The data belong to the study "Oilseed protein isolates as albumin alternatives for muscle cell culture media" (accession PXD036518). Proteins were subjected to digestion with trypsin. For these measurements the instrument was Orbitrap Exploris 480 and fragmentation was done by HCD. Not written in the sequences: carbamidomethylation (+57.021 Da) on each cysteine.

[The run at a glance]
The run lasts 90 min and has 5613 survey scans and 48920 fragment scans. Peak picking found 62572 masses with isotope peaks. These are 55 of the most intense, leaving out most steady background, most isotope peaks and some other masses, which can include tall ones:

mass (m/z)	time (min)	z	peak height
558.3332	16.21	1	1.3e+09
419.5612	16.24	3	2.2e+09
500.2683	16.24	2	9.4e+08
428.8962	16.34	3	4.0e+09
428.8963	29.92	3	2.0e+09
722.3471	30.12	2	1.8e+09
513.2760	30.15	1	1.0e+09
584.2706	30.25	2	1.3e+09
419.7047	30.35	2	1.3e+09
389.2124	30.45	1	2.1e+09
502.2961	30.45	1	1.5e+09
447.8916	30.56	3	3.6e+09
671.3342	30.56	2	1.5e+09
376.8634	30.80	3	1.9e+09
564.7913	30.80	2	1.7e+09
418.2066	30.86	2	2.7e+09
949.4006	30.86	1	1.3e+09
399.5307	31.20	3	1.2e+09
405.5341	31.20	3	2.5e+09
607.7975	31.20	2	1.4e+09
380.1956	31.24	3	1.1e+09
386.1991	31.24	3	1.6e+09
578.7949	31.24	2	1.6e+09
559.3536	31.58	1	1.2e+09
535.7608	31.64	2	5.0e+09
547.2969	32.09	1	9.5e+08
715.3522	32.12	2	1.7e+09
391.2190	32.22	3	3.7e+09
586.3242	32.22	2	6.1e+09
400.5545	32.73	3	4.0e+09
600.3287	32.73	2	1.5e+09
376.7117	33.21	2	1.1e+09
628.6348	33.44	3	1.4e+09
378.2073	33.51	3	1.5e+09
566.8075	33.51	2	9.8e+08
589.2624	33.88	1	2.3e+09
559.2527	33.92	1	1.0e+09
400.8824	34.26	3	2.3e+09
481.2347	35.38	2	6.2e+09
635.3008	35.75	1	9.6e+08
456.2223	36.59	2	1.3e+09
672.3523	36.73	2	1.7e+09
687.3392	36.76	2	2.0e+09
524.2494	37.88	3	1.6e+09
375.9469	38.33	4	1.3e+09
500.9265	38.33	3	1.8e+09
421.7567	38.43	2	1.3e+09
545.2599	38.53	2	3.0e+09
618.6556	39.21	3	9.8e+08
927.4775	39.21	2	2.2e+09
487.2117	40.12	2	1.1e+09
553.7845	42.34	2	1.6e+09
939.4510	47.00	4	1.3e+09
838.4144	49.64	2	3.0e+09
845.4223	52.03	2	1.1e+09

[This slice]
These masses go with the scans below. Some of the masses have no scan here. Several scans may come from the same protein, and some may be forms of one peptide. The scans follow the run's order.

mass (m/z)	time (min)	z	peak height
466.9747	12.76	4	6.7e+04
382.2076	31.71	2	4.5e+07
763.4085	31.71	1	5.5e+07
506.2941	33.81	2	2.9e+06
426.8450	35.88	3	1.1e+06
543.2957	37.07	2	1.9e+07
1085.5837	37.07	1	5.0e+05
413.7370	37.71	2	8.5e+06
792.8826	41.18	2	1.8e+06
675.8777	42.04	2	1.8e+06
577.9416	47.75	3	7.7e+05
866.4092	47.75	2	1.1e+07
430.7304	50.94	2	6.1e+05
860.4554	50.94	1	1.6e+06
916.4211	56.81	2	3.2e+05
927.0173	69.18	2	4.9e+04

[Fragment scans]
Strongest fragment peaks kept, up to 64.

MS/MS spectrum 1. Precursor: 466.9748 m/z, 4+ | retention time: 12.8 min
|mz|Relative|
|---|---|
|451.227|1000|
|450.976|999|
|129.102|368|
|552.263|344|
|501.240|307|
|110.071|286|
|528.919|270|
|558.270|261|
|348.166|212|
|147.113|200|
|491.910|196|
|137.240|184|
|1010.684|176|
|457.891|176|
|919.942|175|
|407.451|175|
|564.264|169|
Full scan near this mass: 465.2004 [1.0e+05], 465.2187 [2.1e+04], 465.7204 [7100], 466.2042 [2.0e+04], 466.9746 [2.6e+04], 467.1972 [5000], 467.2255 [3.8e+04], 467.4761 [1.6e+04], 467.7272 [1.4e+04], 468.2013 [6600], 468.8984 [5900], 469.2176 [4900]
Fragment ions: -
Peptide: unidentified

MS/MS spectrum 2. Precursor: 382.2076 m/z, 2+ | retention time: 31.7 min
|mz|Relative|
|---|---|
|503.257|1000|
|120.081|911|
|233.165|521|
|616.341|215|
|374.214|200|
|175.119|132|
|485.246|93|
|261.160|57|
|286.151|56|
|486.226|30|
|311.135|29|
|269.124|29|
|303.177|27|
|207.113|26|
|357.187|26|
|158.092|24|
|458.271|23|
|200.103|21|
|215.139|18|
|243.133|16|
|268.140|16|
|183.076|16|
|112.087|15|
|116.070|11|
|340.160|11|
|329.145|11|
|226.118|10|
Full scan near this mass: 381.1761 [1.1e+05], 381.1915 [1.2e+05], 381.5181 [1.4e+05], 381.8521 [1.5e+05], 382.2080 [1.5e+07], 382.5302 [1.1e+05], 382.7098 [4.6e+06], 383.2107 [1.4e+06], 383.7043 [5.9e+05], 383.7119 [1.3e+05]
Fragment ions: 175.119 (y1+ +R); 303.177 (y3+ +AG); 374.214 (y4+ +A); 503.257 (y5+ +E); 616.341 (y6+ +L); 261.160 (b2+ +FL); 158.092 (y1-NH3+); 286.151 (y3-NH3+); 357.187 (y4-NH3+); 485.246 (y5-H2O+); 486.226 (y5-NH3+); 233.165 (a2+); 200.103 (internal AAG); 215.139 (internal LE-CO); 243.133 (internal LE); 329.145 (internal EAAG); 112.087 (imm R-NH3); 120.081 (imm F)
Peptide: FLEAAGR
Confidence: 99%

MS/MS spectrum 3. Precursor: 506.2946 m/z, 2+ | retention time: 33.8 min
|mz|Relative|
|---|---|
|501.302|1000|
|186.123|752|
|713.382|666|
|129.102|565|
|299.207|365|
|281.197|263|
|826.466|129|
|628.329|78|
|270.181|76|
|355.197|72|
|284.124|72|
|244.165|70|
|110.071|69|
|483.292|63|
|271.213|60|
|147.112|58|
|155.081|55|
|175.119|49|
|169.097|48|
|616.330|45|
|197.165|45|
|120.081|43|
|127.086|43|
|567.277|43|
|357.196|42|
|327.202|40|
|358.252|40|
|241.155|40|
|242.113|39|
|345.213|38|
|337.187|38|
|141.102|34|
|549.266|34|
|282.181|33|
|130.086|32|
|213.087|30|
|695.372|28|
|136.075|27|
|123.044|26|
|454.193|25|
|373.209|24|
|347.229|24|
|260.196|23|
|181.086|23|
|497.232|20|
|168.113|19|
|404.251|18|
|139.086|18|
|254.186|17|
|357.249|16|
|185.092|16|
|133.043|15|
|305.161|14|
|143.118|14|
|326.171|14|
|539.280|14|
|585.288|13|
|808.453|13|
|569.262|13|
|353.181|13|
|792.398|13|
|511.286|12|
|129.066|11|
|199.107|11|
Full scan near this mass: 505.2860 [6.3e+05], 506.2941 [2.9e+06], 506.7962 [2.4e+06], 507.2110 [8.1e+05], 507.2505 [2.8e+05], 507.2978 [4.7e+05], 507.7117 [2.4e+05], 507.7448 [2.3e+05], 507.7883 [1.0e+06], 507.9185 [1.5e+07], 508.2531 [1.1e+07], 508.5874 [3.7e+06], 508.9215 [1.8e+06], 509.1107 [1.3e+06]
Fragment ions: 147.112 (y1+ +K); 260.196 (y2+ +L); 347.229 (y3+ +S); 404.251 (y4+ +G); 501.302 (y5+ +P); 616.330 (y6+ +D); 713.382 (y7+ +P); 357.196 (y7++); 826.466 (y8+ +I); 186.123 (b2+ +GK); 299.207 (b3+ +I); 511.286 (b5+ +PD); 129.102 (y1-H2O+); 130.086 (y1-NH3+); 483.292 (y5-H2O+); 695.372 (y7-H2O+); 808.453 (y8-H2O+); 168.113 (b2-H2O+); 169.097 (b2-NH3+); 281.197 (b3-H2O+); 282.181 (b3-NH3+); 271.213 (a3+); 127.086 (internal PG-CO); 155.081 (internal PG); 185.092 (internal PD-CO); 213.087 (internal PD); 242.113 (internal PGS); 326.171 (internal IPD); 355.197 (internal PGSL); 454.193 (internal PDPGS); 567.277 (internal PDPGSL)
Peptide: GKIPDPGSLK
Confidence: 99%

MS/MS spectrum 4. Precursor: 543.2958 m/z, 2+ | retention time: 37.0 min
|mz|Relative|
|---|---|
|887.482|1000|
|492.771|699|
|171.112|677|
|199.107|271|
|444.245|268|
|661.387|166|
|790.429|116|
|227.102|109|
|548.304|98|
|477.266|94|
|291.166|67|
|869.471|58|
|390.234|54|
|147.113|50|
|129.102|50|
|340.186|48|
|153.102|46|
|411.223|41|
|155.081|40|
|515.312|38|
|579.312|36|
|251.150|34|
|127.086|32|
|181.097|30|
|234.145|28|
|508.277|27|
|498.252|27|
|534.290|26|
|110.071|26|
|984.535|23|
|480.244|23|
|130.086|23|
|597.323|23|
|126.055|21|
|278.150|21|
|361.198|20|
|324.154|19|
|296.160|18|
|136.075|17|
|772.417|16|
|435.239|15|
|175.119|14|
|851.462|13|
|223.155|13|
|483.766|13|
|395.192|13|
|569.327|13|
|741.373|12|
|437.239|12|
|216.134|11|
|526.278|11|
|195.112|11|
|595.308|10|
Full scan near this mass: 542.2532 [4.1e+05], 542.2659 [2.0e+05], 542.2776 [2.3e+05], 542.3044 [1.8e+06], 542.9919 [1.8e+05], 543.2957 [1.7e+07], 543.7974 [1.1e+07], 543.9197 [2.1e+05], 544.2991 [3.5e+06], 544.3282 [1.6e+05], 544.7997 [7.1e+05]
Fragment ions: 147.113 (y1+ +K); 234.145 (y2+ +S); 291.166 (y3+ +G); 390.234 (y4+ +V); 477.266 (y5+ +S); 548.304 (y6+ +A); 661.387 (y7+ +L); 790.429 (y8+ +E); 887.482 (y9+ +P); 444.245 (y9++); 984.535 (y10+ +P); 492.771 (y10++); 199.107 (b2+ +TP); 296.160 (b3+ +P); 129.102 (y1-H2O+); 130.086 (y1-NH3+); 216.134 (y2-H2O+); 772.417 (y8-H2O+); 869.471 (y9-H2O+); 435.239 (y9-H2O++); 483.766 (y10-H2O++); 181.097 (b2-H2O+); 278.150 (b3-H2O+); 171.112 (a2+); 534.290 (prec-H2O++); 195.112 (internal PP); 227.102 (internal PE); 324.154 (internal PPE); 340.186 (internal PEL); 411.223 (internal PELA); 437.239 (internal PPEL); 498.252 (internal PELAS); 508.277 (internal PPELA); 595.308 (internal PPELAS); 597.323 (internal PELASV)
Peptide: TPPELASVGSK
Confidence: 99%

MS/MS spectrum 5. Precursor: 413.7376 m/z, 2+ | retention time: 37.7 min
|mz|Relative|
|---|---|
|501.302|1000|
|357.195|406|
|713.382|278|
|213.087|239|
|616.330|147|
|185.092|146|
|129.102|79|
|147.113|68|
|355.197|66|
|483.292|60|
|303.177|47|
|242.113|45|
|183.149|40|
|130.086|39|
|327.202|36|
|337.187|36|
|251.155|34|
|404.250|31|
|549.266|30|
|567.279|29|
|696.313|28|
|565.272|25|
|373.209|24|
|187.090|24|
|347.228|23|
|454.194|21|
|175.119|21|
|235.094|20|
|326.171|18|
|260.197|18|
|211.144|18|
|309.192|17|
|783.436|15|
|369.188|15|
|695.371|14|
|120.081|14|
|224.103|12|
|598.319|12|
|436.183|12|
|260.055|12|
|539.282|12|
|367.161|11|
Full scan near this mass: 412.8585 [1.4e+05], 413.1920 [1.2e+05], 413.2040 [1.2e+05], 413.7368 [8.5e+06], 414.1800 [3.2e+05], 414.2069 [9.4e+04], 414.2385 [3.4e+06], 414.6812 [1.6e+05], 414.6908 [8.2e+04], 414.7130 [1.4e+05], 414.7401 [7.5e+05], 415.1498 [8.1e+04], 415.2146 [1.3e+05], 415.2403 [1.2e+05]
Against scan 3, this peptide measures about 185.11 Da lighter. Shared peaks include scan 3's y1+, y2+, y3+, y4+, y5+, y6+, y7+ and y7++. Moved by the same mass: that scan's b5+ to 326.171 (b3+ here).
Fragment ions: 147.113 (y1+ +K); 260.197 (y2+ +L); 347.228 (y3+ +S); 404.250 (y4+ +G); 501.302 (y5+ +P); 251.155 (y5++); 616.330 (y6+ +D); 713.382 (y7+ +P); 357.195 (y7++); 211.144 (b2+ +IP); 326.171 (b3+ +D); 567.279 (b6+ +PGS); 129.102 (y1-H2O+); 130.086 (y1-NH3+); 483.292 (y5-H2O+); 598.319 (y6-H2O+); 695.371 (y7-H2O+); 549.266 (b6-H2O+); 183.149 (a2+); 539.282 (a6+); 185.092 (internal PD-CO); 213.087 (internal PD); 224.103 (internal PGS-H2O); 242.113 (internal PGS); 355.197 (internal PGSL); 367.161 (internal PDPG); 454.194 (internal PDPGS)
Peptide: IPDPGSLK
Confidence: 99%

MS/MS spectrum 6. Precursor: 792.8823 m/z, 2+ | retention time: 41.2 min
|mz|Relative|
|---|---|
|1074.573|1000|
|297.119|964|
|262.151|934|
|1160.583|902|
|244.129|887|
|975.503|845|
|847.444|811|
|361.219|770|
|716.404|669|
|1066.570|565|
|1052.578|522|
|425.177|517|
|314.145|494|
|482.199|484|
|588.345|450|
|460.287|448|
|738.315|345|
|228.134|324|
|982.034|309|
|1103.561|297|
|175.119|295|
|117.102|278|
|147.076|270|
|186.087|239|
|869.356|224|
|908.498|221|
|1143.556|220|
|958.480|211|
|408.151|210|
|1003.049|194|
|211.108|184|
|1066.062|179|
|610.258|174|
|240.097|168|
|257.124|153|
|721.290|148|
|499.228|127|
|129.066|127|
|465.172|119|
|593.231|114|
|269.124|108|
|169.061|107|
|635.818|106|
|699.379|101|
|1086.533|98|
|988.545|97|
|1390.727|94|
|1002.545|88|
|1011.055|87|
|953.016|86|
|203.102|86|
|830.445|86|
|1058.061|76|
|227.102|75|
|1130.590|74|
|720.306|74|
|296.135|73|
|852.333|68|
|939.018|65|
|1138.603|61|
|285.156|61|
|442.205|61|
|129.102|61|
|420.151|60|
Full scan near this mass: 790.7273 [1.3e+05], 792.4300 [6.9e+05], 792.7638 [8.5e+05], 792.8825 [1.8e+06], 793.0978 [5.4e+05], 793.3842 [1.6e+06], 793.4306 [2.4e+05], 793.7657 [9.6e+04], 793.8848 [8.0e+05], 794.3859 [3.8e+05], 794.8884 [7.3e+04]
Fragment ions: 175.119 (y1+ +R); 262.151 (y2+ +S); 847.444 (y7+); 975.503 (y8+ +Q); 610.258 (b5+); 738.315 (b6+ +Q); 958.480 (y8-NH3+); 211.108 (b2-H2O+); 720.306 (b6-H2O+); 721.290 (b6-NH3+)
Peptide: VEM[+15.9949]SFQTEEIISR
Confidence: 50%

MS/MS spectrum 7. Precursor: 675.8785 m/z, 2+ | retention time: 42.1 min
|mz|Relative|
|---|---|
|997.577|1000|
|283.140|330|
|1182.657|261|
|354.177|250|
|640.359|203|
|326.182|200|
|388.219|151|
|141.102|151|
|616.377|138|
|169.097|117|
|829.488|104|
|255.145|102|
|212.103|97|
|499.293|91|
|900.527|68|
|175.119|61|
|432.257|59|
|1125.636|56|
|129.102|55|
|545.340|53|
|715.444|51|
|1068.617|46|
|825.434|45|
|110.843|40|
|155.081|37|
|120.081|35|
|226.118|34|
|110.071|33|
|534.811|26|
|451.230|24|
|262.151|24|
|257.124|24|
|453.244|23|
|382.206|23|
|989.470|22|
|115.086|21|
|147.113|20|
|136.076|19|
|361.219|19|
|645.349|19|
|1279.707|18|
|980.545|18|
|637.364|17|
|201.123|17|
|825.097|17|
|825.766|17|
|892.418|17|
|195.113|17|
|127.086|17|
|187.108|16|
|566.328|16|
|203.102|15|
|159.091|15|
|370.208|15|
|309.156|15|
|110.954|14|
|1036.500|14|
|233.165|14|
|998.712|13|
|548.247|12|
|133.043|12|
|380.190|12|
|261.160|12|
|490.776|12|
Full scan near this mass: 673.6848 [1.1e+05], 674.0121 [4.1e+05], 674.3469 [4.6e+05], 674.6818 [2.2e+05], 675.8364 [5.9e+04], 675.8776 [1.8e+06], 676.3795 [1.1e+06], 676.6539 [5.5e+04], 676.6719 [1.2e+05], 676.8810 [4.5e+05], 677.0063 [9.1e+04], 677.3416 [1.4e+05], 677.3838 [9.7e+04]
Fragment ions: 175.119 (y1+ +R); 262.151 (y2+ +S); 361.219 (y3+ +V); 432.257 (y4+ +A); 545.340 (y5+ +I); 616.377 (y6+ +A); 715.444 (y7+ +V); 829.488 (y8+ +N); 900.527 (y9+ +A); 997.577 (y10+ +P); 499.293 (y10++); 1068.617 (y11+ +A); 534.811 (y11++); 1125.636 (y12+ +G); 1182.657 (y13+ +G); 1279.707 (y14+ +P); 640.359 (y14++); 169.097 (b2+ +AP); 226.118 (b3+ +G); 283.140 (b4+ +G); 354.177 (b5+ +A); 451.230 (b6+ +P); 980.545 (y10-NH3+); 490.776 (y10-NH3++); 141.102 (a2+); 255.145 (a4+); 326.182 (a5+); 127.086 (internal PG-CO); 155.081 (internal PG); 187.108 (internal VS); 212.103 (internal PGG); 380.190 (internal PGGAP); 382.206 (internal PANV); 453.244 (internal PANVA); 566.328 (internal PANVAI)
Peptide: APGGAPANVAIAVSR
Confidence: 99%

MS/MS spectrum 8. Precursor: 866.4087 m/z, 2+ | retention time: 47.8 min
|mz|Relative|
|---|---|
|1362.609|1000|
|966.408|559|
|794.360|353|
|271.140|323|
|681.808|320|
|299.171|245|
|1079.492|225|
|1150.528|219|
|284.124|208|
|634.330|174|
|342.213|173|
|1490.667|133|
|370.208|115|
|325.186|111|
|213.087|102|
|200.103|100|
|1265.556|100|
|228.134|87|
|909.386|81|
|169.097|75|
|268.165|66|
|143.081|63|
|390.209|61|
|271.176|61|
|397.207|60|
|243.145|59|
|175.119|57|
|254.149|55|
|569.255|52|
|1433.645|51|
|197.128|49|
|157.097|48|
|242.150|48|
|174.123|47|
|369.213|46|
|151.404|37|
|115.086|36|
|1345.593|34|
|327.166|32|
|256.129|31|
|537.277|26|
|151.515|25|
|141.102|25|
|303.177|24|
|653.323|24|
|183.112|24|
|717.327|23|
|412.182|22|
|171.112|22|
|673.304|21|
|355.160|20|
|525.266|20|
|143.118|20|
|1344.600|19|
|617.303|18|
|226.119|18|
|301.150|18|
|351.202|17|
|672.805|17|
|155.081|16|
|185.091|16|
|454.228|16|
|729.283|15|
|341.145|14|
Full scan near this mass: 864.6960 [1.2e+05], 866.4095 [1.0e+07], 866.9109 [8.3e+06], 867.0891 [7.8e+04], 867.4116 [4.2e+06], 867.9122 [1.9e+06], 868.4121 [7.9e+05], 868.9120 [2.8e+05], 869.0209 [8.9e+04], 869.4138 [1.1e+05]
Fragment ions: 175.119 (y1+ +R); 303.177 (y2+ +Q); 390.209 (y3+ +S); 537.277 (y4+ +F); 634.330 (y5+ +P); 794.360 (y6+ +C); 909.386 (y7+ +D); 966.408 (y8+ +G); 1079.492 (y9+ +L); 1150.528 (y10+ +A); 1265.556 (y11+ +D); 1362.609 (y12+ +P); 681.808 (y12++); 1433.645 (y13+ +A); 717.327 (y13++); 1490.667 (y14+ +G); 143.081 (b2+ +AA); 242.150 (b3+ +V); 299.171 (b4+ +G); 370.208 (b5+ +A); 653.323 (b8+ +PDA); 617.303 (y5-NH3+); 1344.600 (y12-H2O+); 1345.593 (y12-NH3+); 672.805 (y12-H2O++); 115.086 (a2+); 271.176 (a4+); 342.213 (a5+); 141.102 (internal AP-CO); 143.118 (internal AV-CO); 157.097 (internal VG); 169.097 (internal AP); 171.112 (internal AV); 185.091 (internal PD-CO); 213.087 (internal PD); 226.119 (internal GAP); 228.134 (internal AVG); 284.124 (internal APD); 325.186 (internal VGAP); 341.145 (internal GAPD); 355.160 (internal APDA); 397.207 (internal PDAL); 454.228 (internal PDALG); 569.255 (internal PDALGD); 673.304 (y12-H2O++ isotope)
Peptide: AAVGAPDALGDCPFSQR
Confidence: 99%

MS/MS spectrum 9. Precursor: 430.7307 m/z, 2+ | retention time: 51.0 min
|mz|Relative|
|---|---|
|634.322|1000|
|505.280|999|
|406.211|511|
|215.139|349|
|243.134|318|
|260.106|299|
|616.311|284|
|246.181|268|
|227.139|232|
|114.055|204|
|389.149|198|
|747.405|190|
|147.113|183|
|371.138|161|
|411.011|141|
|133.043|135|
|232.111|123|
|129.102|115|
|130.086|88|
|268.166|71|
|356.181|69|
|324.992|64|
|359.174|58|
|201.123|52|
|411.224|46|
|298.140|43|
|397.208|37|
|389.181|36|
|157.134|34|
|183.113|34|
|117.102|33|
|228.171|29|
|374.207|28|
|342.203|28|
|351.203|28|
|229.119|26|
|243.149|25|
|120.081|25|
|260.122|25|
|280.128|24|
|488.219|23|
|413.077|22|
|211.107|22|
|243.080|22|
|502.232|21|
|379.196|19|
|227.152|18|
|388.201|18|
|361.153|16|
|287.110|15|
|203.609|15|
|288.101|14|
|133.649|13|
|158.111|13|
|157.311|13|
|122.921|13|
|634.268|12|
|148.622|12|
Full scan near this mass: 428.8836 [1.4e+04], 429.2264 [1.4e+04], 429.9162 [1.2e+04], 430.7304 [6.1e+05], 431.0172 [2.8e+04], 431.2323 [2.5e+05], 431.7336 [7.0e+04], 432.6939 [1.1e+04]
Fragment ions: 147.113 (y1+ +K); 246.181 (y2+ +V); 406.211 (y3+ +C); 505.280 (y4+ +V); 634.322 (y5+ +E); 747.405 (y6+ +L); 374.207 (y6++); 114.055 (b1+ +[+42.0106]-A); 227.139 (b2+ +L); 356.181 (b3+ +E); 129.102 (y1-H2O+); 130.086 (y1-NH3+); 228.171 (y2-H2O+); 388.201 (y3-H2O+); 389.181 (y3-NH3+); 616.311 (y5-H2O+); 201.123 (internal EV-CO); 211.107 (internal EV-H2O); 215.139 (internal LE-CO); 229.119 (internal EV); 232.111 (internal VC-CO); 243.134 (internal LE); 260.106 (internal VC); 342.203 (internal LEV); 359.174 (internal VCV); 371.138 (internal EVC-H2O); 389.149 (internal EVC); 488.219 (internal EVCV); 502.232 (internal LEVC); 133.043 (imm C(cam))
Peptide: [+42.0106]-ALEVCVK
Confidence: 99%

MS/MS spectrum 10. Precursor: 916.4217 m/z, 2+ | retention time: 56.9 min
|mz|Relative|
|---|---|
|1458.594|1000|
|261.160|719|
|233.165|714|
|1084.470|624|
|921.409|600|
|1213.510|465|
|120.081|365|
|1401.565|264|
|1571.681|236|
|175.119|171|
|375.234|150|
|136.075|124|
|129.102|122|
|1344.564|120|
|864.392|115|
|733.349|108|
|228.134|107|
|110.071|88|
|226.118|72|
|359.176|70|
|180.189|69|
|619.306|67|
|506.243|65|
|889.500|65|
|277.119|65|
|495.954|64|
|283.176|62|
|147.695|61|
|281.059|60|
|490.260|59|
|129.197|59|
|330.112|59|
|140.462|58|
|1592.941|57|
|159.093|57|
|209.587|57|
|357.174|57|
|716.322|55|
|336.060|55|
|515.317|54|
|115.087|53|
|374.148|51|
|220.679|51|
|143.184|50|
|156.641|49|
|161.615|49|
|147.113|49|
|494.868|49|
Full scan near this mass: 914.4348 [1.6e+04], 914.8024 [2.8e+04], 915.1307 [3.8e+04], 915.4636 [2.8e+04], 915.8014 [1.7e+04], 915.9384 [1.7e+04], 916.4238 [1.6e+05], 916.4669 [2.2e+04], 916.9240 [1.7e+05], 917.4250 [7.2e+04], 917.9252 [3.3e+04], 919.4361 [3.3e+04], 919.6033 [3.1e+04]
Fragment ions: 175.119 (y1+ +R); 375.234 (y3+ +SL); 490.260 (y4+ +D); 619.306 (y5+ +E); 733.349 (y6+ +N); 864.392 (y7+ +M); 921.409 (y8+ +G); 1084.470 (y9+ +Y); 1213.510 (y10+ +E); 1344.564 (y11+ +M); 1401.565 (y12+ +G); 1458.594 (y13+ +G); 1571.681 (y14+ +I); 261.160 (b2+ +LF); 716.322 (y6-NH3+); 233.165 (a2+); 228.134 (internal IGG); 359.176 (internal IGGM); 120.081 (imm F); 136.075 (imm Y)
Peptide: LFIGGMEYGMNEDSLR
Confidence: 99%

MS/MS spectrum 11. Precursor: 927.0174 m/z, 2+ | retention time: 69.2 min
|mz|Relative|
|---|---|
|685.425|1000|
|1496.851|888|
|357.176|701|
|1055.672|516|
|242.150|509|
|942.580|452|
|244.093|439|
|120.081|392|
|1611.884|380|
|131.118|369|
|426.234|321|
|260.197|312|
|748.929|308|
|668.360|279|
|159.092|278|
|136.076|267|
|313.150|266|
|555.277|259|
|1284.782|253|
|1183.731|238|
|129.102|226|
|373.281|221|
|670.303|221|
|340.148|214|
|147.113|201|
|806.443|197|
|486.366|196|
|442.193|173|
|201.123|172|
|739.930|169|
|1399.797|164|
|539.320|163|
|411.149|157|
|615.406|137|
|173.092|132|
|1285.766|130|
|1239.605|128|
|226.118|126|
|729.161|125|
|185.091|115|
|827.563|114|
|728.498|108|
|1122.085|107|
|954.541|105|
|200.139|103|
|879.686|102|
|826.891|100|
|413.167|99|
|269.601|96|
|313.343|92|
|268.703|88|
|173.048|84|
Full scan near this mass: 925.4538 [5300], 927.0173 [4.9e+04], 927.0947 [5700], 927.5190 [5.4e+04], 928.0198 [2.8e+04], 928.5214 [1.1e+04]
Fragment ions: 147.113 (y1+ +K); 260.197 (y2+ +L); 373.281 (y3+ +L); 486.366 (y4+ +L); 615.406 (y5+ +E); 728.498 (y6+ +I); 827.563 (y7+ +V); 942.580 (y8+ +D); 1055.672 (y9+ +L); 1183.731 (y10+ +Q); 1284.782 (y11+ +T); 1399.797 (y12+ +D); 1496.851 (y13+ +P); 748.929 (y13++); 1611.884 (y14+ +D); 806.443 (y14++); 242.150 (b2+ +LQ); 357.176 (b3+ +D); 670.303 (b6+ +PDT); 129.102 (y1-H2O+); 739.930 (y13-H2O++); 340.148 (b3-NH3+); 244.093 (internal QD); 442.193 (internal PDTQ); 555.277 (internal PDTQL)
Peptide: LQDPDTQLDVIELLLK
Confidence: 90%
Alternative assignments: LQDPDTQLDIVELLLK - 10%

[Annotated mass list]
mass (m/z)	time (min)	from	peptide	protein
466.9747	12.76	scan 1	unknown	-
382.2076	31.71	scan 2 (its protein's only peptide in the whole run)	FLEAAGR	Conserved oligomeric Golgi complex subunit 1 (A0A816I697) (rests on one peptide)
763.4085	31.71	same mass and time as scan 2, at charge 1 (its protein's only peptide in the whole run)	FLEAAGR	Conserved oligomeric Golgi complex subunit 1 (A0A816I697) (rests on one peptide)
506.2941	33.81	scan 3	GKIPDPGSLK	PM22
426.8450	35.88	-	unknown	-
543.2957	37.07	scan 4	TPPELASVGSK	a variant or close relative of BnaA06g13760D protein (A0A078GSE8)
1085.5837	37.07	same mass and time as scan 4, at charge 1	TPPELASVGSK	a variant or close relative of BnaA06g13760D protein (A0A078GSE8)
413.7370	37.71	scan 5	IPDPGSLK	PM22 (or a close relative)
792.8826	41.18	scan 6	VEM[+15.9949]SFQTEEIISR (only a guess)	Smr domain-containing protein (A0ABQ8DB17), if the peptide is right
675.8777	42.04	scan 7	APGGAPANVAIAVSR	Smr domain-containing protein (A0ABQ8DB17)
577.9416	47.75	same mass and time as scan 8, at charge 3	AAVGAPDALGDCPFSQR	BnaA06g13760D protein (A0A078GSE8)
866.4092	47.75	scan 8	AAVGAPDALGDCPFSQR	BnaA06g13760D protein (A0A078GSE8)
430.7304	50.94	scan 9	[+42.0106]-ALEVCVK	BnaA06g13760D protein (A0A078GSE8)
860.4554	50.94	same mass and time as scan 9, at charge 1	[+42.0106]-ALEVCVK	BnaA06g13760D protein (A0A078GSE8)
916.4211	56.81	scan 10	LFIGGMEYGMNEDSLR	Exocyst subunit Exo70 family protein (A0A816N162)
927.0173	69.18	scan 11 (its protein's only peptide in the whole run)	LQDPDTQLDVIELLLK	Saposin B-type domain-containing protein (A0ABQ7XB48) (rests on one peptide)

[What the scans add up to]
- Scans 3 and 5: 2 peptides of Seed maturation protein PM22 (PM22, Q9XER5, Glycine max). These scans cover residues 74-83 of its 152 residues. 1 of the peptides could also come from a close relative.
- Scans 4, 8 and 9: 3 peptides of BnaA06g13760D protein (BnaA06g13760D, A0A078GSE8) or of its close relatives.